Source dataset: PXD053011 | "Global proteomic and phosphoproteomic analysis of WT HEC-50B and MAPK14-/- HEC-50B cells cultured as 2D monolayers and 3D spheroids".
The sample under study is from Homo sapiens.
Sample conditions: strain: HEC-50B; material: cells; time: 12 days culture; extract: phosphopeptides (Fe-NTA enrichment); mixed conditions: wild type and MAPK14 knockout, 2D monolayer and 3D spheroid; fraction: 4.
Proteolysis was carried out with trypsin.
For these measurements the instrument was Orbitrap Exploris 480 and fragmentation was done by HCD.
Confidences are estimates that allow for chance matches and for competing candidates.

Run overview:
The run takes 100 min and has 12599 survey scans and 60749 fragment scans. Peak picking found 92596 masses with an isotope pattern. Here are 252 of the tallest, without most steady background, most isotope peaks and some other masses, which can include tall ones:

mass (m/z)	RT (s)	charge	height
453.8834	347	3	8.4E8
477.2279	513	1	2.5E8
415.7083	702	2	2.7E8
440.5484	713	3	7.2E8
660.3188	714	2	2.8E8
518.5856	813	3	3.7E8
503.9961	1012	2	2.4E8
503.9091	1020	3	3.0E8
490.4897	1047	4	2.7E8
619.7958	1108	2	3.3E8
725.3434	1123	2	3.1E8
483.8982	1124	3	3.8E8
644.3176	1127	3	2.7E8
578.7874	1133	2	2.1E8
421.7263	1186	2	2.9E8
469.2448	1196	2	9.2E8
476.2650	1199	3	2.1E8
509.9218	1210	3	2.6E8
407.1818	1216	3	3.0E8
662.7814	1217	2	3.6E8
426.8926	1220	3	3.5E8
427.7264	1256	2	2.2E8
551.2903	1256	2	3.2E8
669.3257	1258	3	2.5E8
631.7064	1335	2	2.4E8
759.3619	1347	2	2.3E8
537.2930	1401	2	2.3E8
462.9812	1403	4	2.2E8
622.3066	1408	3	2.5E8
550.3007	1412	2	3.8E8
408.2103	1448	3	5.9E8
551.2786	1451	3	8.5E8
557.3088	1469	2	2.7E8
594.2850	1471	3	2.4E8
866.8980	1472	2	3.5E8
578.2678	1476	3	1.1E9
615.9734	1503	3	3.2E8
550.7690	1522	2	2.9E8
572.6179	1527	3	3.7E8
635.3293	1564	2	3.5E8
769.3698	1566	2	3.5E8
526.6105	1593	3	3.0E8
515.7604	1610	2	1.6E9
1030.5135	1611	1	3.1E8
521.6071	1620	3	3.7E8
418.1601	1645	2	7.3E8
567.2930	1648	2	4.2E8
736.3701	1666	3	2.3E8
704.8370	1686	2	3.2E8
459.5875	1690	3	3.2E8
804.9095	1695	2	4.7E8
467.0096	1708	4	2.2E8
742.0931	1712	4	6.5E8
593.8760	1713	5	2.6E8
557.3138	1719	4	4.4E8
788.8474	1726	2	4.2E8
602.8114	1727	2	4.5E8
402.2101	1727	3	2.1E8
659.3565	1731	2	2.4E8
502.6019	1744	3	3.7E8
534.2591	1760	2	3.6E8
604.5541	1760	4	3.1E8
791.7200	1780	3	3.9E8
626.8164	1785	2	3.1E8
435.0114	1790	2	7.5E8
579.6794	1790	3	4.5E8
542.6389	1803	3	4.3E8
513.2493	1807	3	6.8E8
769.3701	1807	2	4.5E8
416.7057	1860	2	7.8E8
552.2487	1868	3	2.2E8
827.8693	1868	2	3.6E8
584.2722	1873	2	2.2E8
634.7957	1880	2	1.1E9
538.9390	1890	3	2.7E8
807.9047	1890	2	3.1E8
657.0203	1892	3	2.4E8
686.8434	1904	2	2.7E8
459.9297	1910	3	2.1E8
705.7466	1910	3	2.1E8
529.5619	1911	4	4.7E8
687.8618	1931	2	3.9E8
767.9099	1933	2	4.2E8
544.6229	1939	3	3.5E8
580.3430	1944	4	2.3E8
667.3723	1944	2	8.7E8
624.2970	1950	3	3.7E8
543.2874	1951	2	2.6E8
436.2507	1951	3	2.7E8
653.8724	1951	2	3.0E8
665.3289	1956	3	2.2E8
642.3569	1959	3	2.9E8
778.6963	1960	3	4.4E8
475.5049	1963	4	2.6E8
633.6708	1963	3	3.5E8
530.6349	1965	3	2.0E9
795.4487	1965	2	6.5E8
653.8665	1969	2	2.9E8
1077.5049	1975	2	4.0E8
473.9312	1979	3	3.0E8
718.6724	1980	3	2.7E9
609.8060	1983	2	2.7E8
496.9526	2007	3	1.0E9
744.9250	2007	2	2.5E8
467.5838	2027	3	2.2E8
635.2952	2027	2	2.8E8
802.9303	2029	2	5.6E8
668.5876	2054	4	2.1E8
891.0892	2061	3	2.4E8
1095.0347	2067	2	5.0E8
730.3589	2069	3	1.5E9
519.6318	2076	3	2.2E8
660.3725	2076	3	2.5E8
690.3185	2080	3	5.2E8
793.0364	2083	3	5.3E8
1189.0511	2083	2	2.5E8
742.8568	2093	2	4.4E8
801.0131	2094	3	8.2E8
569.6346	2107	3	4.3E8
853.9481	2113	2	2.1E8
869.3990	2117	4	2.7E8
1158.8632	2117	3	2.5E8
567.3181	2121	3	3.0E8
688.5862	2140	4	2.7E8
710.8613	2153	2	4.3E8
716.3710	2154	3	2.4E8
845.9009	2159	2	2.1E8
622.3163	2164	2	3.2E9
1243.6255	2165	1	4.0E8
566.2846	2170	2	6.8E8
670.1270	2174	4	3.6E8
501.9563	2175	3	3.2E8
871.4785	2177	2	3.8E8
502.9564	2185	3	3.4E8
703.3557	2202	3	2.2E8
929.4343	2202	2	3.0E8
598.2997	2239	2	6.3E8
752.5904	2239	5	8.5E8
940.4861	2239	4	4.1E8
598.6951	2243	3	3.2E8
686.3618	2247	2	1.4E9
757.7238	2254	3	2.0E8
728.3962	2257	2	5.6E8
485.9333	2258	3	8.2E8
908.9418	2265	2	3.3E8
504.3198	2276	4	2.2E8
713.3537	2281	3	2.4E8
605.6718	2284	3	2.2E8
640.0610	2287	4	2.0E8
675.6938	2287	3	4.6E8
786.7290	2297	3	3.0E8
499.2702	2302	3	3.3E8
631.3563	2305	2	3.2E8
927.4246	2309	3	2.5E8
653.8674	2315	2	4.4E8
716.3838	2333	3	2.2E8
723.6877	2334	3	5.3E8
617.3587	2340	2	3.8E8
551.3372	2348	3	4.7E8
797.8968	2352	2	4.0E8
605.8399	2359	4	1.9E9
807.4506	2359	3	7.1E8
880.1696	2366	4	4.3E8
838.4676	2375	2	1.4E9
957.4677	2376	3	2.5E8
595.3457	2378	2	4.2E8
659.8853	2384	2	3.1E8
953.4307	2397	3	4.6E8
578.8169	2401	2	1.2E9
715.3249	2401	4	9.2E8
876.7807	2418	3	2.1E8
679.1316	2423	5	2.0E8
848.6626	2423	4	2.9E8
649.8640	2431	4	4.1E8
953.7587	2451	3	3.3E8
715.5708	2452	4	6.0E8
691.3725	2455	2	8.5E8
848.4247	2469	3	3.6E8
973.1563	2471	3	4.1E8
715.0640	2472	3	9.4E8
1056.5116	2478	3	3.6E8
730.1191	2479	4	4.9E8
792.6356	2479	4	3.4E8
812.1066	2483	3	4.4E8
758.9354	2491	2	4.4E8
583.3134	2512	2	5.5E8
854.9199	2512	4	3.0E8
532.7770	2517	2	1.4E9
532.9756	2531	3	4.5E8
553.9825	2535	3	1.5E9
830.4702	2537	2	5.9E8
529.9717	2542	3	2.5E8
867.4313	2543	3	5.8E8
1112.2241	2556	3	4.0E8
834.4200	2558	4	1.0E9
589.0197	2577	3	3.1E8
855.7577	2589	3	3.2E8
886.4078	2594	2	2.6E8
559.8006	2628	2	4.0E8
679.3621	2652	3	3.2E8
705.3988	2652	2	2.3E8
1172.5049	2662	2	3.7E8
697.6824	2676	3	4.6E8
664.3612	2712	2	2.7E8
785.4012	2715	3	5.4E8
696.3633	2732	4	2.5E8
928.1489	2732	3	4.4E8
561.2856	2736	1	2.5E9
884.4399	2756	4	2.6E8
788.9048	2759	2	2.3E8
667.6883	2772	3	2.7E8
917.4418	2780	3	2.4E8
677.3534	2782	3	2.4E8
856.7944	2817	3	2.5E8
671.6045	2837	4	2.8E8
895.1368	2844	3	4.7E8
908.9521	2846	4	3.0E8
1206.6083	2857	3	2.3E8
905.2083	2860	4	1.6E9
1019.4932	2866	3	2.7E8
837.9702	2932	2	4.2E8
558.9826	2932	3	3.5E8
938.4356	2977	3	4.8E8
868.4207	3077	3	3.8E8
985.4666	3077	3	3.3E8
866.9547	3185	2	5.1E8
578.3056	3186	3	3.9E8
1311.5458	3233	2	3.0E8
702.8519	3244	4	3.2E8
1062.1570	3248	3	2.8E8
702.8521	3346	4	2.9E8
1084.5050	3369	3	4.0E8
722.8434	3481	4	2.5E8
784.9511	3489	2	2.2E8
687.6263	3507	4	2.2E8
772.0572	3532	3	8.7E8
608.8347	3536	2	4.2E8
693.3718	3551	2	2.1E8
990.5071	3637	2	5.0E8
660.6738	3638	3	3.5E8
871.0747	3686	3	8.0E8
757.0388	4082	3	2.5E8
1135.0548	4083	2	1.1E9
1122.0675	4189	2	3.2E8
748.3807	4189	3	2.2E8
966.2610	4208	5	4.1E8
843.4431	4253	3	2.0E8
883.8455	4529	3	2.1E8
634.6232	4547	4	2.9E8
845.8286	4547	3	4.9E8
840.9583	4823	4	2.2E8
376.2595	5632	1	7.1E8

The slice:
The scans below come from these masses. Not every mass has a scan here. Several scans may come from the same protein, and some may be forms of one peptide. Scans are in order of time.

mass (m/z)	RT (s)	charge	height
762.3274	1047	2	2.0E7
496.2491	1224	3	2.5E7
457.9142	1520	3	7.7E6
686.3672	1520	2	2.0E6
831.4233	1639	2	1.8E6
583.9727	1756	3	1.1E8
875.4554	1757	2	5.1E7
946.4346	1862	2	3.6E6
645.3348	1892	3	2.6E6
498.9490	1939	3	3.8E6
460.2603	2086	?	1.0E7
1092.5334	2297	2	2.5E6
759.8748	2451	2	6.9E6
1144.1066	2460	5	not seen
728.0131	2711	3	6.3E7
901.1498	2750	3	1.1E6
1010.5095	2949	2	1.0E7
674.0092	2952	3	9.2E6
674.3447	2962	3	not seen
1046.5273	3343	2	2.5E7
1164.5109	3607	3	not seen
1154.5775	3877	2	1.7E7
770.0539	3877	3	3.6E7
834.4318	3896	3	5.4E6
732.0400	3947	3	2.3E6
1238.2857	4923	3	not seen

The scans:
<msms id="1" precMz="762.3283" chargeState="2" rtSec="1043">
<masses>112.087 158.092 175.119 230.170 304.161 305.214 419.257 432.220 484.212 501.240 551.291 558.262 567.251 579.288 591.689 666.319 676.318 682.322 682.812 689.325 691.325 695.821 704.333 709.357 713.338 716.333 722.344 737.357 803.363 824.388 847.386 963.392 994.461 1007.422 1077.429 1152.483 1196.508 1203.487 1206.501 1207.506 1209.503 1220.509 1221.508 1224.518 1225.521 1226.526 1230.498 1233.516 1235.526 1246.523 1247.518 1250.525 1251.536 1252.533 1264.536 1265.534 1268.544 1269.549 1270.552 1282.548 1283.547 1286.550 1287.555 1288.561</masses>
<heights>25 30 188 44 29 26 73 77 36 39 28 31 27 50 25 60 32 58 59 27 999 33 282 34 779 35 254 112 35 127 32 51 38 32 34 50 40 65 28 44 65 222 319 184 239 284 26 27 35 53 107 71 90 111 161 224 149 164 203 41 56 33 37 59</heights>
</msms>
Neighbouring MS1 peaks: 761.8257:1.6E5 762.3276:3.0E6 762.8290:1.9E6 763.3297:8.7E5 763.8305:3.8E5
Ranked matches:
* [TMTpro]-NC[Carbamidomethyl]SASTS[Phospho]QER (prob. 95%)
From: Isoform 3 of ADP-ribosylation factor-like protein 6-interacting protein 4 (ARL6IP4, Q66PJ3-3) (or a close relative)
What each peak is:
| m/z | ion |
|---|---|
| 175.119 | y1 +R |
| 304.161 | y2 +E |
| 432.220 | y3 +Q |
| 419.257 | b1 +[TMTpro]-N |
| 579.288 | b2 +C[Carbamidomethyl] |
| 666.319 | b3 +S |
| 737.357 | b4 +A |
| 824.388 | b5 +S |
| 158.092 | y1-NH3 |
| 501.240 | y4-H3PO4 |
| 689.325 | y6-H3PO4 |
| 847.386 | y8-H3PO4 |
| 1007.422 | y9-H3PO4 |
| 994.461 | b7-H3PO4 |
| 551.291 | a2 |
| 709.357 | a4 |
| 713.338 | precursor-H3PO4 2+ |
| 112.087 | immonium R-NH3 |
| 305.214 | intact tag |

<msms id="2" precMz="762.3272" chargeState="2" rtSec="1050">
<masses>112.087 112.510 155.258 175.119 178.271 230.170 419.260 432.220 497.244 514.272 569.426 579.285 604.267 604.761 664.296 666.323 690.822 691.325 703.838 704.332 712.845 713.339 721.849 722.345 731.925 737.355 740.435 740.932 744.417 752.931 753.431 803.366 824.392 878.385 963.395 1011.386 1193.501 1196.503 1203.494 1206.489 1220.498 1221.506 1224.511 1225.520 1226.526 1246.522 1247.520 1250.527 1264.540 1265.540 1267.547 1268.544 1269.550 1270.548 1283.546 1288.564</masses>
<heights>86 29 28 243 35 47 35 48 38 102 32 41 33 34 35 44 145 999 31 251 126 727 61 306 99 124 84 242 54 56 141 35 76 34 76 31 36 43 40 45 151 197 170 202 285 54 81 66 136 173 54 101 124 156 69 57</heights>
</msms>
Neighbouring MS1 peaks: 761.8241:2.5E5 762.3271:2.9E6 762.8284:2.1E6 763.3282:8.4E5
The same precursor as scan 1 and at about the same time. Shared peaks include that scan's b1, b2, b3, b4, b5, y1 and y3.
Ranked matches:
* [TMTpro]-NC[Carbamidomethyl]SASTS[Phospho]QER (prob. 75%)
* [TMTpro]-NC[Carbamidomethyl]SAST[Phospho]SQER (prob. 25%)
Too few site-determining ions to place the modification firmly.
From: Isoform 3 of ADP-ribosylation factor-like protein 6-interacting protein 4 (ARL6IP4, Q66PJ3-3) (or a close relative)
What each peak is for the first candidate:
| m/z | ion |
|---|---|
| 175.119 | y1 +R |
| 432.220 | y3 +QE |
| 419.260 | b1 +[TMTpro]-N |
| 579.285 | b2 +C[Carbamidomethyl] |
| 666.323 | b3 +S |
| 737.355 | b4 +A |
| 824.392 | b5 +S |
| 1220.498 | b8 +TS[Phospho]Q |
| 713.339 | precursor-H3PO4 2+ |
| 112.087 | immonium R-NH3 |
| 1221.506 | b8 M+1 |

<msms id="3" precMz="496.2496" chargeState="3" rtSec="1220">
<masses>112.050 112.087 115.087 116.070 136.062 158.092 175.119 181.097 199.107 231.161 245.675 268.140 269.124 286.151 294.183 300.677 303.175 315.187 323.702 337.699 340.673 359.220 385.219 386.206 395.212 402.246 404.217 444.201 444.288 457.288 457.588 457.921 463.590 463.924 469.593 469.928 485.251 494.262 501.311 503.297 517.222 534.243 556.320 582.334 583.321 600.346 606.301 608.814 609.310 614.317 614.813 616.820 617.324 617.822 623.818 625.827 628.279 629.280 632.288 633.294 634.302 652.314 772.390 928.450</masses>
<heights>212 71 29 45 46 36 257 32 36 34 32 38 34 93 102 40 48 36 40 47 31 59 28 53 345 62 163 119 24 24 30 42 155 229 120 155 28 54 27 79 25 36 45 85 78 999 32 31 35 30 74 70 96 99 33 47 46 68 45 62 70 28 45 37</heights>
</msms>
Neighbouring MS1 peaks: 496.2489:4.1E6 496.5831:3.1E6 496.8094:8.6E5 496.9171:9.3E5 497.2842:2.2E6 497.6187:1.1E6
Ranked matches:
* [TMTpro]-RGS[Phospho]SDPTVQR (prob. 80%)
* [TMTpro]-RGSS[Phospho]DPTVQR (prob. 15%)
Too few site-determining ions to place the modification firmly.
From: Protein CLEC16A (CLEC16A, Q2KHT3)
What each peak is for the first candidate:
| m/z | ion |
|---|---|
| 175.119 | y1 +R |
| 303.175 | y2 +Q |
| 402.246 | y3 +V |
| 503.297 | y4 +T |
| 600.346 | y5 +P |
| 300.677 | y5 2+ |
| 268.140 | y7 3+ +SD |
| 231.161 | b1 2+ +[TMTpro]-R |
| 444.201 | b5 2+ |
| 158.092 | y1-NH3 |
| 286.151 | y2-NH3 |
| 385.219 | y3-NH3 |
| 582.334 | y5-H2O |
| 583.321 | y5-NH3 |
| 928.450 | y9-H3PO4 |
| 501.311 | b2-NH3 |
| 294.183 | b3-H3PO4 2+ |
| 337.699 | b4-H3PO4 2+ |
| 395.212 | b5-H3PO4 2+ |
| 494.262 | b7-H3PO4 2+ |
| 534.243 | b7-H2O 2+ |
| 463.590 | precursor-H3PO4 3+ |
| 181.097 | internal PT-H2O |
| 199.107 | internal PT |
| 112.087 | immonium R-NH3 |
| 463.924 | precursor-H3PO4 3+ M+1 |

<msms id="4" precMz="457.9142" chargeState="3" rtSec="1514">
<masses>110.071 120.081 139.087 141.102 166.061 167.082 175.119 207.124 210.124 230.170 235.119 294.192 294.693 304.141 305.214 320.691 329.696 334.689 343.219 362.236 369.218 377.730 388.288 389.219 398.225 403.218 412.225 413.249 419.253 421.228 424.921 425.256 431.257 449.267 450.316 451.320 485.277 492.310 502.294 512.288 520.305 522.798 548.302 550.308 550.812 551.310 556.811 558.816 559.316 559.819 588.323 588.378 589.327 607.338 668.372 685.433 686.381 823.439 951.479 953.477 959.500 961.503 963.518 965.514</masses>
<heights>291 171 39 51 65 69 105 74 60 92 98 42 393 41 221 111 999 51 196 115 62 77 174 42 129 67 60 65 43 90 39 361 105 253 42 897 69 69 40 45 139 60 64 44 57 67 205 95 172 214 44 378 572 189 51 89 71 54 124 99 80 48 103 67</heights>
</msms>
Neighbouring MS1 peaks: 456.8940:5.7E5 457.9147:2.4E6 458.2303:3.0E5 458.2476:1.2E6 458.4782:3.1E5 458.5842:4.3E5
Ranked matches:
* [TMTpro]-GSAS[Phospho]PHK[TMTpro] (prob. 99%)
From: CXXC-type zinc finger protein 1 (CXXC1, Q9P0U4)
What each peak is:
| m/z | ion |
|---|---|
| 451.320 | y1 +K[TMTpro] |
| 588.378 | y2 +H |
| 294.693 | y2 2+ |
| 685.433 | y3 +P |
| 343.219 | y3 2+ |
| 362.236 | b1 +[TMTpro]-G |
| 449.267 | b2 +S |
| 520.305 | b3 +A |
| 377.730 | y4-H3PO4 2+ |
| 413.249 | y5-H3PO4 2+ |
| 431.257 | b2-H2O |
| 502.294 | b3-H2O |
| 589.327 | b4-H3PO4 |
| 686.381 | b5-H3PO4 |
| 823.439 | b6-H3PO4 |
| 412.225 | b6-H3PO4 2+ |
| 492.310 | a3 |
| 425.256 | precursor-H3PO4 3+ |
| 207.124 | internal PH-CO |
| 235.119 | internal PH |
| 110.071 | immonium H |
| 305.214 | intact tag |

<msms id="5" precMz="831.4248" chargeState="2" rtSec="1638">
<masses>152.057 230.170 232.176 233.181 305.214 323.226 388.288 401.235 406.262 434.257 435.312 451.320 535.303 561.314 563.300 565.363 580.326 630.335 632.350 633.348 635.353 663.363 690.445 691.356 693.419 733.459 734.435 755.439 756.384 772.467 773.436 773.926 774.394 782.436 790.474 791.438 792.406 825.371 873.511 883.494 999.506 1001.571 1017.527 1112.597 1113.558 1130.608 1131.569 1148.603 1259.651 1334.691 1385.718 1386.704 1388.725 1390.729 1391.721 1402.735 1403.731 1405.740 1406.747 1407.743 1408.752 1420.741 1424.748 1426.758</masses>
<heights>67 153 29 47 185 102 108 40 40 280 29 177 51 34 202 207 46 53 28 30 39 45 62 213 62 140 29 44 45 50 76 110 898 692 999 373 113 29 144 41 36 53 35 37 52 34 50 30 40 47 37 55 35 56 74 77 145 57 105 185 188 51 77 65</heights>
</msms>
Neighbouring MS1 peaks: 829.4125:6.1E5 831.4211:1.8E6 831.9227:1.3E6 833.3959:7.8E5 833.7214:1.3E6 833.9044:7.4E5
Ranked matches:
* [TMTpro]-EEQT[Phospho]PQNK[TMTpro] (prob. 99%)
From: L-lactate dehydrogenase A chain (LDHA, P00338)
What each peak is:
| m/z | ion |
|---|---|
| 451.320 | y1 +K[TMTpro] |
| 565.363 | y2 +N |
| 693.419 | y3 +Q |
| 790.474 | y4 +P |
| 434.257 | b1 +[TMTpro]-E |
| 563.300 | b2 +E |
| 691.356 | b3 +Q |
| 772.467 | y4-H2O |
| 873.511 | y5-H3PO4 |
| 1001.571 | y6-H3PO4 |
| 1130.608 | y7-H3PO4 |
| 774.394 | b4-H3PO4 |
| 999.506 | b6-H3PO4 |
| 1113.558 | b7-H3PO4 |
| 406.262 | a1 |
| 535.303 | a2 |
| 663.363 | a3 |
| 782.436 | precursor-H3PO4 2+ |
| 305.214 | intact tag |

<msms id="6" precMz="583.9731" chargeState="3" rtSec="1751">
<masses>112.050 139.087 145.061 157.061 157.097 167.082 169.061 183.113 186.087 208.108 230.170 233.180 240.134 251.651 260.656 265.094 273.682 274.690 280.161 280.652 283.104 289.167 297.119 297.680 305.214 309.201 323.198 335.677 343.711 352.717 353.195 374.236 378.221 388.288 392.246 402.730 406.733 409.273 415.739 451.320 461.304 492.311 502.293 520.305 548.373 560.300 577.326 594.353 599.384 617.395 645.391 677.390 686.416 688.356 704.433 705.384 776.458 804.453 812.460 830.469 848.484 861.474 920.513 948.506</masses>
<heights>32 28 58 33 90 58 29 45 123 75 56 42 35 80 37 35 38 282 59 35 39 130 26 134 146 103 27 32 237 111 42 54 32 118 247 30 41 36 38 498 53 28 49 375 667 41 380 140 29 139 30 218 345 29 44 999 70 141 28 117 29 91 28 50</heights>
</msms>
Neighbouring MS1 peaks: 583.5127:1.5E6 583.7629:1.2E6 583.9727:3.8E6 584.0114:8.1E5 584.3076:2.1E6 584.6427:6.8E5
Ranked matches:
* [TMTpro]-SQGQVGSSS[Phospho]PK[TMTpro] (prob. 98%)
From: Plakophilin-4 (PKP4, Q99569)
What each peak is:
| m/z | ion |
|---|---|
| 451.320 | y1 +K[TMTpro] |
| 548.373 | y2 +P |
| 274.690 | y2 2+ |
| 392.246 | b1 +[TMTpro]-S |
| 520.305 | b2 +Q |
| 577.326 | b3 +G |
| 705.384 | b4 +Q |
| 804.453 | b5 +V |
| 861.474 | b6 +G |
| 948.506 | b7 +S |
| 617.395 | y3-H3PO4 |
| 309.201 | y3-H3PO4 2+ |
| 704.433 | y4-H3PO4 |
| 352.717 | y4-H3PO4 2+ |
| 848.484 | y6-H3PO4 |
| 502.293 | b2-H2O |
| 560.300 | b3-NH3 |
| 688.356 | b4-NH3 |
| 492.311 | a2 |
| 677.390 | a4 |
| 776.458 | a5 |
| 920.513 | a7 |
| 145.061 | internal GS |
| 157.097 | internal VG |
| 186.087 | internal QG |
| 305.214 | intact tag |

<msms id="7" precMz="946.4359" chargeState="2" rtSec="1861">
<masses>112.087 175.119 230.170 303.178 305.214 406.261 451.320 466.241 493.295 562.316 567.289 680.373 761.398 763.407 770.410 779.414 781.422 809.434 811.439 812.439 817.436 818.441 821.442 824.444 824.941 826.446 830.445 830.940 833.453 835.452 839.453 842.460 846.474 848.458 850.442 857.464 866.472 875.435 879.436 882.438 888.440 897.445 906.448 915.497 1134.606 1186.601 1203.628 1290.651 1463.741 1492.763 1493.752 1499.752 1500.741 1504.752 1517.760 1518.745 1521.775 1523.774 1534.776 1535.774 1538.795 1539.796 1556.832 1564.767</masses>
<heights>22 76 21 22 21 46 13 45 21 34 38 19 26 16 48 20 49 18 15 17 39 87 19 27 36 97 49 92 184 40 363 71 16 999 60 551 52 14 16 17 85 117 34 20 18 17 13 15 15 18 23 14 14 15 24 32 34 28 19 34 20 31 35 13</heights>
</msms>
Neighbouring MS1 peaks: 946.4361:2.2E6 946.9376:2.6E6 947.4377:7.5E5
Ranked matches:
* [TMTpro]-TSS[Phospho]QRS[Phospho]TLTYQR (prob. 70%)
* [TMTpro]-TSS[Phospho]QRST[Phospho]LTYQR (prob. 15%)
Too few site-determining ions to place the modification firmly.
From: Plakophilin-4 (PKP4, Q99569)
What each peak is for the first candidate:
| m/z | ion |
|---|---|
| 175.119 | y1 +R |
| 303.178 | y2 +Q |
| 466.241 | y3 +Y |
| 567.289 | y4 +T |
| 680.373 | y5 +L |
| 781.422 | y6 +T |
| 406.261 | b1 +[TMTpro]-T |
| 493.295 | b2 +S |
| 763.407 | y6-H2O |
| 850.442 | y7-H3PO4 |
| 1134.606 | y9-H3PO4 |
| 562.316 | b3-H3PO4 |
| 846.474 | b5-H3PO4 |
| 897.445 | precursor-H3PO4 2+ |
| 112.087 | immonium R-NH3 |
| 305.214 | intact tag |

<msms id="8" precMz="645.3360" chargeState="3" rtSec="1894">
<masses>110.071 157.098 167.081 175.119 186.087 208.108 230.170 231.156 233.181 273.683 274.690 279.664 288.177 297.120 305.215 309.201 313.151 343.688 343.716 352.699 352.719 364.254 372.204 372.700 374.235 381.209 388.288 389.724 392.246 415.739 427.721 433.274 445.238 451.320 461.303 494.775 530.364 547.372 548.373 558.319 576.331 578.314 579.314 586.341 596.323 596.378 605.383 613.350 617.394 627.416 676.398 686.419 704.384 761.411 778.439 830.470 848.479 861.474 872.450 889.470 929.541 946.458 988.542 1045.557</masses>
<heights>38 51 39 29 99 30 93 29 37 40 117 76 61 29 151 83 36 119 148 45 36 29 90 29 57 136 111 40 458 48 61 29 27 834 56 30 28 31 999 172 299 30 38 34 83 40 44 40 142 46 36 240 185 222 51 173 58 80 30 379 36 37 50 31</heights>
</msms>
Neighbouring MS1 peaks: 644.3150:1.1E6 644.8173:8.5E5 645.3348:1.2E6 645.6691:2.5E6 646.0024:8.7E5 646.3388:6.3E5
Against scan 6, this peptide measures about 184.09 Da heavier. The peaks in common include scan 6's b1, y1, y2 and y2 2+. Shifted by that mass: that scan's b2 to 704.384 (b4 here), b3 to 761.411 (b5 here), b4 to 889.470 (b6 here), b5 to 988.542 (b7 here), b6 to 1045.557 (b8 here).
Ranked matches:
* [TMTpro]-SPSQGQVGSSS[Phospho]PK[TMTpro] (prob. 98%)
From: Plakophilin-4 (PKP4, Q99569)
What each peak is:
| m/z | ion |
|---|---|
| 451.320 | y1 +K[TMTpro] |
| 548.373 | y2 +P |
| 274.690 | y2 2+ |
| 946.458 | y6 |
| 392.246 | b1 +[TMTpro]-S |
| 576.331 | b3 +PS |
| 704.384 | b4 +Q |
| 761.411 | b5 +G |
| 889.470 | b6 +Q |
| 988.542 | b7 +V |
| 1045.557 | b8 +G |
| 530.364 | y2-H2O |
| 617.394 | y3-H3PO4 |
| 309.201 | y3-H3PO4 2+ |
| 352.719 | y4-H3PO4 2+ |
| 848.479 | y6-H3PO4 |
| 558.319 | b3-H2O |
| 872.450 | b6-NH3 |
| 364.254 | a1 |
| 461.303 | a2 |
| 676.398 | a4 |
| 861.474 | a6 |
| 157.098 | internal VG |
| 186.087 | internal QG |
| 313.151 | internal PSQ |
| 305.215 | intact tag |

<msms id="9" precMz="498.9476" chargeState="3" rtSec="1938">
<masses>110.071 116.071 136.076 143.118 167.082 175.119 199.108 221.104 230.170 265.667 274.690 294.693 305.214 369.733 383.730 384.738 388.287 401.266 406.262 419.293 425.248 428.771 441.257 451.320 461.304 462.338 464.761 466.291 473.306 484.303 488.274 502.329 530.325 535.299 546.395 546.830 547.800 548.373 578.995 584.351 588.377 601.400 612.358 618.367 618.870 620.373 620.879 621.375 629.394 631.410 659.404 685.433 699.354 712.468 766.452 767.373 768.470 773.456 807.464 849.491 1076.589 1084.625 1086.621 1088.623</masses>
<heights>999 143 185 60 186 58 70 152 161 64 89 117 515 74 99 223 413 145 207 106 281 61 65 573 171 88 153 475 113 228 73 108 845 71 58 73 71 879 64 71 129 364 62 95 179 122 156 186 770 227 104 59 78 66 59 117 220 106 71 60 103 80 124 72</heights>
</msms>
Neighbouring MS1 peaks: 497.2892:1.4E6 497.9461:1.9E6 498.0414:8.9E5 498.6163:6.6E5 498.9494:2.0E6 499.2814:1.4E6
Ranked matches:
* [TMTpro]-PQVHT[Phospho]PK[TMTpro] (prob. 99%)
From: DNA replication licensing factor MCM3 (MCM3, P25205)
What each peak is:
| m/z | ion |
|---|---|
| 451.320 | y1 +K[TMTpro] |
| 548.373 | y2 +P |
| 274.690 | y2 2+ |
| 530.325 | b2 +[TMTpro]-PQ |
| 629.394 | b3 +V |
| 766.452 | b4 +H |
| 383.730 | b4 2+ |
| 631.410 | y3-H3PO4 |
| 768.470 | y4-H3PO4 |
| 384.738 | y4-H3PO4 2+ |
| 849.491 | b5-H3PO4 |
| 425.248 | b5-H3PO4 2+ |
| 502.329 | a2 |
| 601.400 | a3 |
| 466.291 | precursor-H3PO4 3+ |
| 110.071 | immonium H |
| 305.214 | intact tag |

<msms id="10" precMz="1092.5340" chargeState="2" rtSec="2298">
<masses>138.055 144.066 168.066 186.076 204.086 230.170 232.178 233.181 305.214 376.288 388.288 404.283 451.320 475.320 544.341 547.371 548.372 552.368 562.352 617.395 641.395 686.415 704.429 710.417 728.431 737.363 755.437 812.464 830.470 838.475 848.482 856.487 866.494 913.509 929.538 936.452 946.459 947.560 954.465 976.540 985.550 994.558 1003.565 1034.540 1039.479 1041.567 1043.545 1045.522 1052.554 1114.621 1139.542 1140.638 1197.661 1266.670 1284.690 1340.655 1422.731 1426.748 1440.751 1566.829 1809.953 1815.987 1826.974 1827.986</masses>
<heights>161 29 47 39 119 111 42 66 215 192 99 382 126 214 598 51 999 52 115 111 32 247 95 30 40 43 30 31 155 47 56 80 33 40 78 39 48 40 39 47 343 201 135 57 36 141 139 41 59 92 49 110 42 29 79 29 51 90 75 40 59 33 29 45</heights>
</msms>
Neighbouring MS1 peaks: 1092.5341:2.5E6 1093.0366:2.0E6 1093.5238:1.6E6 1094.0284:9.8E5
Compared with scan 8, the neutral mass is about 250.07 Da heavier. The peaks in common include that scan's y1, y2 and y6. Shifted by that mass: that scan's b4 to 954.465 (b6 here), b6 to 1139.542 (b8 here).
Ranked matches:
* [TMTpro]-VAS[Phospho]PSQGQVGSSS[Phospho]PK[TMTpro] (prob. 75%)
* [TMTpro]-VASPS[Phospho]QGQVGSSS[Phospho]PK[TMTpro] (prob. 20%)
Too few site-determining ions to place the modification firmly.
From: Plakophilin-4 (PKP4, Q99569)
What each peak is for the first candidate:
| m/z | ion |
|---|---|
| 451.320 | y1 +K[TMTpro] |
| 548.372 | y2 +P |
| 946.459 | y6 |
| 1045.522 | y7 +V |
| 404.283 | b1 +[TMTpro]-V |
| 475.320 | b2 +A |
| 954.465 | b6 |
| 1139.542 | b8 +GQ |
| 617.395 | y3-H3PO4 |
| 704.429 | y4-H3PO4 |
| 848.482 | y6-H3PO4 |
| 1340.655 | y10-H2O |
| 544.341 | b3-H3PO4 |
| 641.395 | b4-H3PO4 |
| 728.431 | b5-H3PO4 |
| 856.487 | b6-H3PO4 |
| 936.452 | b6-H2O |
| 913.509 | b7-H3PO4 |
| 1041.567 | b8-H3PO4 |
| 1140.638 | b9-H3PO4 |
| 1197.661 | b10-H3PO4 |
| 1284.690 | b11-H3PO4 |
| 376.288 | a1 |
| 1043.545 | precursor-H3PO4 2+ |
| 305.214 | intact tag |

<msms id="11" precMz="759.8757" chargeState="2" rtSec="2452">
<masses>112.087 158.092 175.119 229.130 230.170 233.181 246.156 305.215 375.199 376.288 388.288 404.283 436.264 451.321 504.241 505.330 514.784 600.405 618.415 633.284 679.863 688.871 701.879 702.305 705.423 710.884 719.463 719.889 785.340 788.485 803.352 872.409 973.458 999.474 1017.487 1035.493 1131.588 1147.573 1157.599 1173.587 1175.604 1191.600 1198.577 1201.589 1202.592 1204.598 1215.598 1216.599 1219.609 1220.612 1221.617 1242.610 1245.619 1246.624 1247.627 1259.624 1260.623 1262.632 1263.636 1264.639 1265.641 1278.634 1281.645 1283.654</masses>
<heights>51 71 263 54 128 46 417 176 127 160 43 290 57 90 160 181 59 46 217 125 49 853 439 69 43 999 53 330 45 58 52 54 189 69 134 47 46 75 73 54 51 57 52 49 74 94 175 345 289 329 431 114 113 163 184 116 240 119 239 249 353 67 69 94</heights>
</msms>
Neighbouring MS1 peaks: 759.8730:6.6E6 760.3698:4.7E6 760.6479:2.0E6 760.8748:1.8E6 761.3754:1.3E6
Ranked matches:
* [TMTpro]-VTLTS[Phospho]EEEAR (prob. 99%)
From: L-lactate dehydrogenase A chain (LDHA, P00338)
What each peak is:
| m/z | ion |
|---|---|
| 175.119 | y1 +R |
| 246.156 | y2 +A |
| 375.199 | y3 +E |
| 504.241 | y4 +E |
| 633.284 | y5 +E |
| 404.283 | b1 +[TMTpro]-V |
| 505.330 | b2 +T |
| 618.415 | b3 +L |
| 719.463 | b4 +T |
| 158.092 | y1-NH3 |
| 229.130 | y2-NH3 |
| 702.305 | y6-H3PO4 |
| 803.352 | y7-H3PO4 |
| 1017.487 | y9-H3PO4 |
| 600.405 | b3-H2O |
| 788.485 | b5-H3PO4 |
| 1175.604 | b8-H3PO4 |
| 376.288 | a1 |
| 710.884 | precursor-H3PO4 2+ |
| 112.087 | immonium R-NH3 |
| 305.215 | intact tag |

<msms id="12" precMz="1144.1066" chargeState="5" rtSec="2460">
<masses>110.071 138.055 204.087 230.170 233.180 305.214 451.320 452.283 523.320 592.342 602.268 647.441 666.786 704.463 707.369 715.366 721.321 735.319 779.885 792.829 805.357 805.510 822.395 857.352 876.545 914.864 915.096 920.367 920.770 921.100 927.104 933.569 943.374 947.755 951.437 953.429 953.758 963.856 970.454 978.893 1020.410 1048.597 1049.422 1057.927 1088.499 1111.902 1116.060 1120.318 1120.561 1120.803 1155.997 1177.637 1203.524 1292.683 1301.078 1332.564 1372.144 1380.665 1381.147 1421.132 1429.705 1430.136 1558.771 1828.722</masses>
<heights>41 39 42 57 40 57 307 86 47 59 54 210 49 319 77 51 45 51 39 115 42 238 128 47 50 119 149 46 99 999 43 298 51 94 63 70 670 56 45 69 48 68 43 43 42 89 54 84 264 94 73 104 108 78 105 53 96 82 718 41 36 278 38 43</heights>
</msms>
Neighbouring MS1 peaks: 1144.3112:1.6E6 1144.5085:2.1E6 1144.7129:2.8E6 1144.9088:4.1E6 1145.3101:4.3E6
Ranked matches: none found

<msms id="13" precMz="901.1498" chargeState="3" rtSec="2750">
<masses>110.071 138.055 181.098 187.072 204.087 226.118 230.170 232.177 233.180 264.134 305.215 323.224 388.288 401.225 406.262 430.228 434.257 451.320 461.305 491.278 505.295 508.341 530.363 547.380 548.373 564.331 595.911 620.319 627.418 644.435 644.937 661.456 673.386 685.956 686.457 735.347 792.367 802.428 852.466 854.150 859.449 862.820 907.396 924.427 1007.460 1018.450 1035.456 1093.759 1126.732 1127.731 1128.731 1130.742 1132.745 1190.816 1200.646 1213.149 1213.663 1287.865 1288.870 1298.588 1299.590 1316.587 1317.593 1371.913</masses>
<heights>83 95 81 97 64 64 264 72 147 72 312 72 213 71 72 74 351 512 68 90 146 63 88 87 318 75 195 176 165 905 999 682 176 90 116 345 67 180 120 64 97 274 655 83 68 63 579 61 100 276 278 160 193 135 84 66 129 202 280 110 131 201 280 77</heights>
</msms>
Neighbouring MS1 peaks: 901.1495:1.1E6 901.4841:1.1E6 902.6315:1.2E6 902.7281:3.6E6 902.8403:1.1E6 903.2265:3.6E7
Ranked matches:
* [TMTpro]-EGEDGDQPTT[Phospho]PPK[TMTpro]PLK[TMTpro] (prob. 95%)
From: DNA ligase 1 (LIG1, P18858)
What each peak is:
| m/z | ion |
|---|---|
| 451.320 | y1 +K[TMTpro] |
| 661.456 | y3 +PL |
| 1093.759 | y4 +K[TMTpro] |
| 547.380 | y4 2+ |
| 1190.816 | y5 +P |
| 595.911 | y5 2+ |
| 1287.865 | y6 +P |
| 644.435 | y6 2+ |
| 434.257 | b1 +[TMTpro]-E |
| 491.278 | b2 +G |
| 620.319 | b3 +E |
| 735.347 | b4 +D |
| 792.367 | b5 +G |
| 907.396 | b6 +D |
| 1035.456 | b7 +Q |
| 685.956 | y7-H3PO4 2+ |
| 1316.587 | b10-H3PO4 |
| 406.262 | a1 |
| 1007.460 | a7 |
| 187.072 | internal GE |
| 226.118 | internal QP |
| 530.363 | internal PK[TMTpro] |
| 627.418 | internal PPK[TMTpro] |
| 305.215 | intact tag |
| 644.937 | y6 2+ M+1 |
| 686.457 | y7-H3PO4 2+ M+1 |
| 1288.870 | y6 M+1 |
| 1317.593 | b10-H3PO4 M+1 |

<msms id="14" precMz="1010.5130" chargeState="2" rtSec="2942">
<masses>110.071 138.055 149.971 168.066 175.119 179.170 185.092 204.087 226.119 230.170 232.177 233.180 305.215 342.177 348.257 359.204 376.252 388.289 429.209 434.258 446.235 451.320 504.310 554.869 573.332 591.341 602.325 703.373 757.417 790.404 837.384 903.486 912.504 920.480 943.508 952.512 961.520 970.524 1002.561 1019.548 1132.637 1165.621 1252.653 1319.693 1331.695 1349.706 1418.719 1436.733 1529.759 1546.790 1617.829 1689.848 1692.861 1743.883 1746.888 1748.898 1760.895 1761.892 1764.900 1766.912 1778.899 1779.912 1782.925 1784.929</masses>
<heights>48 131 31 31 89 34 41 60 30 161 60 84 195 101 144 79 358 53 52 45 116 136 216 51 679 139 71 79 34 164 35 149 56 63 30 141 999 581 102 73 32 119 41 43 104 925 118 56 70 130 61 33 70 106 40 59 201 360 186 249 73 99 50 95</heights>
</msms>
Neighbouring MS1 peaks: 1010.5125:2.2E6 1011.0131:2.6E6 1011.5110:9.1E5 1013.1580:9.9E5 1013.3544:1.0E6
Ranked matches:
* [TMTpro]-AQS[Phospho]PSYVISTGVSPSR (prob. 90%)
From: Plakophilin-4 (PKP4, Q99569)
What each peak is:
| m/z | ion |
|---|---|
| 175.119 | y1 +R |
| 359.204 | y3 +PS |
| 446.235 | y4 +S |
| 602.325 | y6 +GV |
| 703.373 | y7 +T |
| 790.404 | y8 +S |
| 903.486 | y9 +I |
| 1002.561 | y10 +V |
| 1165.621 | y11 +Y |
| 1252.653 | y12 +S |
| 1349.706 | y13 +P |
| 376.252 | b1 +[TMTpro]-A |
| 504.310 | b2 +Q |
| 342.177 | y3-NH3 |
| 429.209 | y4-NH3 |
| 1331.695 | y13-H2O |
| 1418.719 | y14-H3PO4 |
| 1546.790 | y15-H3PO4 |
| 573.332 | b3-H3PO4 |
| 757.417 | b5-H3PO4 |
| 837.384 | b5-H2O |
| 920.480 | b6-H3PO4 |
| 1019.548 | b7-H3PO4 |
| 1132.637 | b8-H3PO4 |
| 348.257 | a1 |
| 961.520 | precursor-H3PO4 2+ |
| 185.092 | internal PS |
| 305.215 | intact tag |

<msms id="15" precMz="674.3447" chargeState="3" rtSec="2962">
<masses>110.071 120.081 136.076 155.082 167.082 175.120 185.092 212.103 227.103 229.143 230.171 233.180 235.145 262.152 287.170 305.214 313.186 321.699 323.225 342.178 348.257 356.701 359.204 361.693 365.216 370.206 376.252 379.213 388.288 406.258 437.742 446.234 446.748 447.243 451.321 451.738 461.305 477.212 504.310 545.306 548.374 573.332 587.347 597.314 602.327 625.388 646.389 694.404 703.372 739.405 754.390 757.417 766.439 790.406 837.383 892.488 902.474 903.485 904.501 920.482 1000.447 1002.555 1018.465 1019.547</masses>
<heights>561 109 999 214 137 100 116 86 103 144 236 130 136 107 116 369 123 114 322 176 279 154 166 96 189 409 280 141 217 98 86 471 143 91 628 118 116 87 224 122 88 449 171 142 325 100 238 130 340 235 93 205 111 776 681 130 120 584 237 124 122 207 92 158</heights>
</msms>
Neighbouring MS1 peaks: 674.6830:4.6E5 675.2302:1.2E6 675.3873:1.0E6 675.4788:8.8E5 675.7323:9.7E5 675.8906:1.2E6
Ranked matches:
* [TMTpro]-AQS[Phospho]PSYVISTGVSPSR with an M+1 precursor (prob. 99%)
From: Plakophilin-4 (PKP4, Q99569)
What each peak is:
| m/z | ion |
|---|---|
| 175.120 | y1 +R |
| 262.152 | y2 +S |
| 359.204 | y3 +P |
| 446.234 | y4 +S |
| 545.306 | y5 +V |
| 602.327 | y6 +G |
| 703.372 | y7 +T |
| 790.406 | y8 +S |
| 903.485 | y9 +I |
| 1002.555 | y10 +V |
| 376.252 | b1 +[TMTpro]-A |
| 504.310 | b2 +Q |
| 1018.465 | b6 |
| 342.178 | y3-NH3 |
| 573.332 | b3-H3PO4 |
| 757.417 | b5-H3PO4 |
| 837.383 | b5-H2O |
| 920.482 | b6-H3PO4 |
| 1000.447 | b6-H2O |
| 1019.547 | b7-H3PO4 |
| 348.257 | a1 |
| 167.082 | internal PS-H2O |
| 185.092 | internal PS |
| 136.076 | immonium Y |
| 305.214 | intact tag |

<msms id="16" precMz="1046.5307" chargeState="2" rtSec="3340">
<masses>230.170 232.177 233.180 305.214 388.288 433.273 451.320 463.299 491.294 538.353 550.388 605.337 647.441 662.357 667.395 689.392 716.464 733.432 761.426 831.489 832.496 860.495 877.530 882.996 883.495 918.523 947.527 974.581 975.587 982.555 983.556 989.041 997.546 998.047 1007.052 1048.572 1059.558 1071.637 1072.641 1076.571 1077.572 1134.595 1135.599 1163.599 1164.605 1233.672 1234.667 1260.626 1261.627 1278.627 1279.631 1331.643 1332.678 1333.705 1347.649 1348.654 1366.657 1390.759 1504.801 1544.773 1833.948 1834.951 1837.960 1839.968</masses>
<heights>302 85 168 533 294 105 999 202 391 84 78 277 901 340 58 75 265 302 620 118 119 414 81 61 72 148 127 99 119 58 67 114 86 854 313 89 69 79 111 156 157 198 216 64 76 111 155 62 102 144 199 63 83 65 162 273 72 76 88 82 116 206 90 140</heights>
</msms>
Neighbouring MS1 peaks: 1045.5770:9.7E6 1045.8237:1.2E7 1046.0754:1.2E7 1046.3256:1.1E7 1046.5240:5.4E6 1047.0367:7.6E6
Ranked matches:
* [TMTpro]-WNGVVSESDS[Phospho]PVK[TMTpro] (prob. 99%)
From: DNA ligase 1 (LIG1, P18858)
What each peak is:
| m/z | ion |
|---|---|
| 451.320 | y1 +K[TMTpro] |
| 550.388 | y2 +V |
| 647.441 | y3 +P |
| 1331.643 | y9 |
| 491.294 | b1 +[TMTpro]-W |
| 605.337 | b2 +N |
| 662.357 | b3 +G |
| 761.426 | b4 +V |
| 860.495 | b5 +V |
| 947.527 | b6 +S |
| 1076.571 | b7 +E |
| 1163.599 | b8 +S |
| 1278.627 | b9 +D |
| 716.464 | y4-H3PO4 |
| 831.489 | y5-H3PO4 |
| 918.523 | y6-H3PO4 |
| 1134.595 | y8-H3PO4 |
| 1233.672 | y9-H3PO4 |
| 1260.626 | b9-H2O |
| 1347.649 | b10-H3PO4 |
| 463.299 | a1 |
| 733.432 | a4 |
| 832.496 | a5 |
| 1048.572 | a7 |
| 1135.599 | a8 |
| 997.546 | precursor-H3PO4 2+ |
| 305.214 | intact tag |
| 1077.572 | b7 M+1 |
| 1164.605 | b8 M+1 |
| 1234.667 | y9-H3PO4 M+1 |
| 1279.631 | b9 M+1 |

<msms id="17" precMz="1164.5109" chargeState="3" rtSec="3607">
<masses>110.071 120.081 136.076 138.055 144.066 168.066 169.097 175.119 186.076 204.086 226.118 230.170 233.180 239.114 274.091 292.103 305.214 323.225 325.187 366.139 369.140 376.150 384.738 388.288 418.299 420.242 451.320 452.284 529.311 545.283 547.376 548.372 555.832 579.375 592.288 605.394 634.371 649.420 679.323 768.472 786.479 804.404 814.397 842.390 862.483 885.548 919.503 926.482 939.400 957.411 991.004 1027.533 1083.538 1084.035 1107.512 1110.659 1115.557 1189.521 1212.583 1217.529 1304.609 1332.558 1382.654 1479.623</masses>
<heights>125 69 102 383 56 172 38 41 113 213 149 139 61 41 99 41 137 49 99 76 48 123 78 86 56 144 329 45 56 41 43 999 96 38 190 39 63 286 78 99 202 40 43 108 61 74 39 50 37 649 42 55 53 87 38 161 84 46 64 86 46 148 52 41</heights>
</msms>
Ranked matches:
* [TMTpro]-DGDSYDPYDFS[Phospho]DTEEEMPQVHTPK[TMTpro] with an M+1 precursor (prob. 55%)
* [TMTpro]-DGDSYDPYDFSDT[Phospho]EEEMPQVHTPK[TMTpro] with an M+1 precursor (prob. 40%)
Too few site-determining ions to place the modification firmly.
From: DNA replication licensing factor MCM3 (MCM3, P25205)
What each peak is for the first candidate:
| m/z | ion |
|---|---|
| 451.320 | y1 +K[TMTpro] |
| 548.372 | y2 +P |
| 649.420 | y3 +T |
| 786.479 | y4 +H |
| 885.548 | y5 +V |
| 1110.659 | y7 +PQ |
| 555.832 | y7 2+ |
| 420.242 | b1 +[TMTpro]-D |
| 592.288 | b3 +GD |
| 679.323 | b4 +S |
| 842.390 | b5 +Y |
| 957.411 | b6 +D |
| 1217.529 | b8 +PY |
| 1332.558 | b9 +D |
| 1479.623 | b10 +F |
| 768.472 | y4-H2O |
| 384.738 | y4-H2O 2+ |
| 939.400 | b6-H2O |
| 226.118 | internal PQ |
| 239.114 | internal HT |
| 325.187 | internal PQV |
| 376.150 | internal YDP |
| 110.071 | immonium H |
| 120.081 | immonium F |
| 136.076 | immonium Y |
| 305.214 | intact tag |

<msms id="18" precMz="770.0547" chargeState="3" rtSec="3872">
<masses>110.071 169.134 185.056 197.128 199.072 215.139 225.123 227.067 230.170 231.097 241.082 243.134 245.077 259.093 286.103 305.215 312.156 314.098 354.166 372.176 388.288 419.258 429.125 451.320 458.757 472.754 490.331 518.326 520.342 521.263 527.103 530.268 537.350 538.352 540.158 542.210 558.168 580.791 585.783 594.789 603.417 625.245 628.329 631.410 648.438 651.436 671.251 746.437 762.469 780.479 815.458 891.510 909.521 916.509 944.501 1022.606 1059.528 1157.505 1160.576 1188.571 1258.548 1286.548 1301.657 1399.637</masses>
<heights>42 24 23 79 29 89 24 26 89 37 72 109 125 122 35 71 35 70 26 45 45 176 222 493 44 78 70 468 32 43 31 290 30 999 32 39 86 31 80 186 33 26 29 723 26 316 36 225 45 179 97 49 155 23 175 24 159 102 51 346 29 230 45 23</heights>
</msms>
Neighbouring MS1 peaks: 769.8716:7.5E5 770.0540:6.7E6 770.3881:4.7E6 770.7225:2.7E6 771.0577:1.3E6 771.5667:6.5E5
Ranked matches:
* [TMTpro]-NVLDS[Phospho]EDEIEELSK[TMTpro] (prob. 99%)
From: Chitinase domain-containing protein 1 (CHID1, Q9BWS9)
What each peak is:
| m/z | ion |
|---|---|
| 451.320 | y1 +K[TMTpro] |
| 538.352 | y2 +S |
| 651.436 | y3 +L |
| 780.479 | y4 +E |
| 909.521 | y5 +E |
| 1022.606 | y6 +I |
| 419.258 | b1 +[TMTpro]-N |
| 518.326 | b2 +V |
| 631.410 | b3 +L |
| 746.437 | b4 +D |
| 1157.505 | b7 +S[Phospho]ED |
| 1286.548 | b8 +E |
| 1399.637 | b9 +I |
| 520.342 | y2-H2O |
| 762.469 | y4-H2O |
| 891.510 | y5-H2O |
| 815.458 | b5-H3PO4 |
| 944.501 | b6-H3PO4 |
| 1059.528 | b7-H3PO4 |
| 1188.571 | b8-H3PO4 |
| 1301.657 | b9-H3PO4 |
| 490.331 | a2 |
| 603.417 | a3 |
| 1258.548 | a8 |
| 215.139 | internal EI-CO |
| 225.123 | internal EI-H2O |
| 227.067 | internal ED-H2O |
| 231.097 | internal EE-CO |
| 241.082 | internal EE-H2O |
| 243.134 | internal EI |
| 245.077 | internal ED |
| 259.093 | internal EE |
| 354.166 | internal EIE-H2O |
| 372.176 | internal EIE |
| 527.103 | internal DS[Phospho]ED |
| 305.215 | intact tag |

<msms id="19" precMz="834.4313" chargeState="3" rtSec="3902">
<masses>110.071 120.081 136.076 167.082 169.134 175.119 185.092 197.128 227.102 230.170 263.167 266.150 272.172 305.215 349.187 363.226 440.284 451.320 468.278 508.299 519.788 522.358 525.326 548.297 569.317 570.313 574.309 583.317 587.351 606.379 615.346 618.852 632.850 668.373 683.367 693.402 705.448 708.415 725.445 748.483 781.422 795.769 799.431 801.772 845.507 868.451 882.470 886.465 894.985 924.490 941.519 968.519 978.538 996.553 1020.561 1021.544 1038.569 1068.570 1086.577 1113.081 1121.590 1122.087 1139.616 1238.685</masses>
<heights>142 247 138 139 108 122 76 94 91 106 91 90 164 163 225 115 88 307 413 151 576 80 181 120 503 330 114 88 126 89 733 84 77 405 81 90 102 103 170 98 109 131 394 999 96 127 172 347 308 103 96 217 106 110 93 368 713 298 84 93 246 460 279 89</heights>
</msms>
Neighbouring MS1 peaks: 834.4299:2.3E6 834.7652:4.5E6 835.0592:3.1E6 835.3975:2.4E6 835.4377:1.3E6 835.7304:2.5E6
Ranked matches:
* [TMTpro]-YFPSSLS[Phospho]PVTPSESLPRPR (prob. 99%)
From: CXXC-type zinc finger protein 1 (CXXC1, Q9P0U4)
What each peak is:
| m/z | ion |
|---|---|
| 175.119 | y1 +R |
| 272.172 | y2 +P |
| 525.326 | y4 +PR |
| 263.167 | y4 2+ |
| 725.445 | y6 +SL |
| 363.226 | y6 2+ |
| 941.519 | y8 +SE |
| 1038.569 | y9 +P |
| 519.788 | y9 2+ |
| 1139.616 | y10 +T |
| 570.313 | y10 2+ |
| 1238.685 | y11 +V |
| 668.373 | y12 2+ +P |
| 468.278 | b1 +[TMTpro]-Y |
| 615.346 | b2 +F |
| 799.431 | b4 +PS |
| 886.465 | b5 +S |
| 508.299 | y4-NH3 |
| 708.415 | y6-NH3 |
| 924.490 | y8-NH3 |
| 1020.561 | y9-H2O |
| 1021.544 | y9-NH3 |
| 894.985 | y17-H3PO4 2+ |
| 968.519 | y18-H3PO4 2+ |
| 781.422 | b4-H2O |
| 868.451 | b5-H2O |
| 1068.570 | b7-H3PO4 |
| 440.284 | a1 |
| 587.351 | a2 |
| 801.772 | precursor-H3PO4 3+ |
| 167.082 | internal PS-H2O |
| 169.134 | internal PV-CO |
| 185.092 | internal PS |
| 197.128 | internal PV |
| 120.081 | immonium F |
| 136.076 | immonium Y |
| 305.215 | intact tag |

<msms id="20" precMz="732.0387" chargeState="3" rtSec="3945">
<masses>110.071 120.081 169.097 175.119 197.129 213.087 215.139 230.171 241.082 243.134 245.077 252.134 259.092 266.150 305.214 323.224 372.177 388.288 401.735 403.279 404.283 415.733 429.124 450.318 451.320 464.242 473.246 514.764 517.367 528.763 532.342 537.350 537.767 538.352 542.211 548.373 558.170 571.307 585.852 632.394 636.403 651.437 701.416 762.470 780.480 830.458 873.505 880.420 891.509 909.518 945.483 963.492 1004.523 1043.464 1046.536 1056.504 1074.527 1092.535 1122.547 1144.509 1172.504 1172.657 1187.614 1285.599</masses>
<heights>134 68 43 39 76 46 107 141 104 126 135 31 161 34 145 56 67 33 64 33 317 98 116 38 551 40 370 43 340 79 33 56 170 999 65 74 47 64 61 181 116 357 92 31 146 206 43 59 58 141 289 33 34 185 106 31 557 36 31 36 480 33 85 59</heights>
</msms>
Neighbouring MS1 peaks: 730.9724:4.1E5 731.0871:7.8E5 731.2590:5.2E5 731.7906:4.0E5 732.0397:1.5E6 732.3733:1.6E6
Against scan 18, this peptide measures about 114.05 Da lighter. Recurring here: that scan's y1, y2, y3, y4 and y5. Shifted by that mass: scan 18's b2 to 404.283 (b1 here), b3 to 517.367 (b2 here), b4 to 632.394 (b3 here), b7 to 1043.464 (b6 here), b8 to 1172.504 (b7 here).
Ranked matches:
* [TMTpro]-VLDS[Phospho]EDEIEELSK[TMTpro] (prob. 99%)
From: Chitinase domain-containing protein 1 (CHID1, Q9BWS9)
What each peak is:
| m/z | ion |
|---|---|
| 451.320 | y1 +K[TMTpro] |
| 538.352 | y2 +S |
| 651.437 | y3 +L |
| 780.480 | y4 +E |
| 909.518 | y5 +E |
| 404.283 | b1 +[TMTpro]-V |
| 517.367 | b2 +L |
| 632.394 | b3 +D |
| 1043.464 | b6 +S[Phospho]ED |
| 1172.504 | b7 +E |
| 1285.599 | b8 +I |
| 762.470 | y4-H2O |
| 891.509 | y5-H2O |
| 701.416 | b4-H3PO4 |
| 830.458 | b5-H3PO4 |
| 945.483 | b6-H3PO4 |
| 1074.527 | b7-H3PO4 |
| 1187.614 | b8-H3PO4 |
| 1144.509 | a7 |
| 215.139 | internal EI-CO |
| 241.082 | internal EE-H2O |
| 243.134 | internal EI |
| 245.077 | internal ED |
| 259.092 | internal EE |
| 372.177 | internal EIE |
| 305.214 | intact tag |

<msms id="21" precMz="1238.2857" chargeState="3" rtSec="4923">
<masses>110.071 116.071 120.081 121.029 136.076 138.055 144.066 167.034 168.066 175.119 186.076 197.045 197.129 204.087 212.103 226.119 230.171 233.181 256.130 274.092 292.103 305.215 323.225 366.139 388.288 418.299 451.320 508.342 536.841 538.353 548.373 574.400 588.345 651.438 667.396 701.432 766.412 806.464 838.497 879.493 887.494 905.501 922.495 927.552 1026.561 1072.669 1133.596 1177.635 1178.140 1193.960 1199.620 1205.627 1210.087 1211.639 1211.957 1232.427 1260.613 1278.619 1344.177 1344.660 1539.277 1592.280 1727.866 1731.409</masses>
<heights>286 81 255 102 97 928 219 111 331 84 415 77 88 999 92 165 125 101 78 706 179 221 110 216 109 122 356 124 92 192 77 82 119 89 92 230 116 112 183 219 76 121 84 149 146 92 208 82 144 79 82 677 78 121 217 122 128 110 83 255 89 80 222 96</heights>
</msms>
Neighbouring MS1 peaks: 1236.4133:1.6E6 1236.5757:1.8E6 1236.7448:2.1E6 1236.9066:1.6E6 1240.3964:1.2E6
Ranked matches:
* [TMTpro]-IRSEDEEDLGNARPS[Phospho]APSTLFDFLESK[TMTpro] with an M+1 precursor (prob. 30%)
* [TMTpro]-IRSEDEEDLGNARPSAPS[Phospho]TLFDFLESK[TMTpro] with an M+1 precursor (prob. 30%)
* [TMTpro]-IRSEDEEDLGNARPSAPST[Phospho]LFDFLESK[TMTpro] with an M+1 precursor (prob. 15%)
* [TMTpro]-IRS[Phospho]EDEEDLGNARPSAPSTLFDFLESK[TMTpro] with an M+1 precursor (prob. 5%)
Too few site-determining ions to place the modification firmly.
From: Tudor domain-containing protein 3 (TDRD3, Q9H7E2)
What each peak is for the first candidate:
| m/z | ion |
|---|---|
| 451.320 | y1 +K[TMTpro] |
| 538.353 | y2 +S |
| 667.396 | y3 +E |
| 927.552 | y5 +FL |
| 418.299 | b1 +[TMTpro]-I |
| 574.400 | b2 +R |
| 905.501 | b5 +SED |
| 1278.619 | b8 +EED |
| 1026.561 | y16-H3PO4 2+ |
| 887.494 | b5-H2O |
| 1260.613 | b8-H2O |
| 1344.177 | b22-H3PO4 2+ |
| 120.081 | immonium F |
| 305.215 | intact tag |

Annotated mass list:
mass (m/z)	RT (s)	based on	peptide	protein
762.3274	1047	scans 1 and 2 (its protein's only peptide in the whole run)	[TMTpro]-NC[Carbamidomethyl]SASTS[Phospho]QER	ARL6IP4 (or a close relative) (rests on one peptide)
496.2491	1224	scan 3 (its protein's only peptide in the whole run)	[TMTpro]-RGS[Phospho]SDPTVQR (site uncertain)	CLEC16A (rests on one peptide)
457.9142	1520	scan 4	[TMTpro]-GSAS[Phospho]PHK[TMTpro]	CXXC1
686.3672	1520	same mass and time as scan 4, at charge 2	[TMTpro]-GSAS[Phospho]PHK[TMTpro]	CXXC1
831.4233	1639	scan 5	[TMTpro]-EEQT[Phospho]PQNK[TMTpro]	LDHA
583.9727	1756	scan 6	[TMTpro]-SQGQVGSSS[Phospho]PK[TMTpro]	PKP4
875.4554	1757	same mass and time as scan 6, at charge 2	[TMTpro]-SQGQVGSSS[Phospho]PK[TMTpro]	PKP4
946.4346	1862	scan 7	[TMTpro]-TSS[Phospho]QRS[Phospho]TLTYQR (site uncertain)	PKP4
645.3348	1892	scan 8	[TMTpro]-SPSQGQVGSSS[Phospho]PK[TMTpro]	PKP4
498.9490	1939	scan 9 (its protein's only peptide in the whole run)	[TMTpro]-PQVHT[Phospho]PK[TMTpro]	MCM3 (rests on one peptide)
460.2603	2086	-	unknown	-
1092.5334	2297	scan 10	[TMTpro]-VAS[Phospho]PSQGQVGSSS[Phospho]PK[TMTpro] (site uncertain)	PKP4
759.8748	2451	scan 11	[TMTpro]-VTLTS[Phospho]EEEAR	LDHA
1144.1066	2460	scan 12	unknown	-
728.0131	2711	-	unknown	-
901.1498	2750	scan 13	[TMTpro]-EGEDGDQPTT[Phospho]PPK[TMTpro]PLK[TMTpro]	LIG1
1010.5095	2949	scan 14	[TMTpro]-AQS[Phospho]PSYVISTGVSPSR	PKP4
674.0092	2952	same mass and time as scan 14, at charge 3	[TMTpro]-AQS[Phospho]PSYVISTGVSPSR	PKP4
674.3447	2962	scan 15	[TMTpro]-AQS[Phospho]PSYVISTGVSPSR with an M+1 precursor	PKP4
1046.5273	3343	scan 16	[TMTpro]-WNGVVSESDS[Phospho]PVK[TMTpro]	LIG1
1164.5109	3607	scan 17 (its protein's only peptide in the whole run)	[TMTpro]-DGDSYDPYDFS[Phospho]DTEEEMPQVHTPK[TMTpro] with an M+1 precursor (site uncertain)	MCM3 (rests on one peptide)
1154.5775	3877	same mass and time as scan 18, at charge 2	[TMTpro]-NVLDS[Phospho]EDEIEELSK[TMTpro]	CHID1
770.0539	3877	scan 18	[TMTpro]-NVLDS[Phospho]EDEIEELSK[TMTpro]	CHID1
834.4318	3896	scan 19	[TMTpro]-YFPSSLS[Phospho]PVTPSESLPRPR	CXXC1
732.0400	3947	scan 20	[TMTpro]-VLDS[Phospho]EDEIEELSK[TMTpro]	CHID1
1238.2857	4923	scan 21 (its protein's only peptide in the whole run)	[TMTpro]-IRSEDEEDLGNARPS[Phospho]APSTLFDFLESK[TMTpro] with an M+1 precursor (site uncertain)	TDRD3 (rests on one peptide)

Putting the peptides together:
- Scans 4 and 19: 2 peptides of CXXC-type zinc finger protein 1 (CXXC1, Q9P0U4). These scans cover residues 135-141 and 218-236 of its 656 residues.
- Scans 5 and 11: 2 peptides of L-lactate dehydrogenase A chain (LDHA, P00338). These scans cover residues 15-22 and 306-315 of its 332 residues.
- Scans 6, 7, 8, 10, 14 and 15: 5 peptides of Plakophilin-4 (PKP4, Q99569). These scans cover residues 219-234, 325-339 and 456-467 of its 1192 residues.
- Scans 9 and 17: 2 peptides of DNA replication licensing factor MCM3 (MCM3, P25205). These scans cover residues 701-724 of its 808 residues.
- Scans 13 and 16: 2 peptides of DNA ligase 1 (LIG1, P18858). These scans cover residues 42-54 and 174-189 of its 919 residues.
- Scans 18 and 20: 2 peptides of Chitinase domain-containing protein 1 (CHID1, Q9BWS9). These scans cover residues 162-175 of its 393 residues.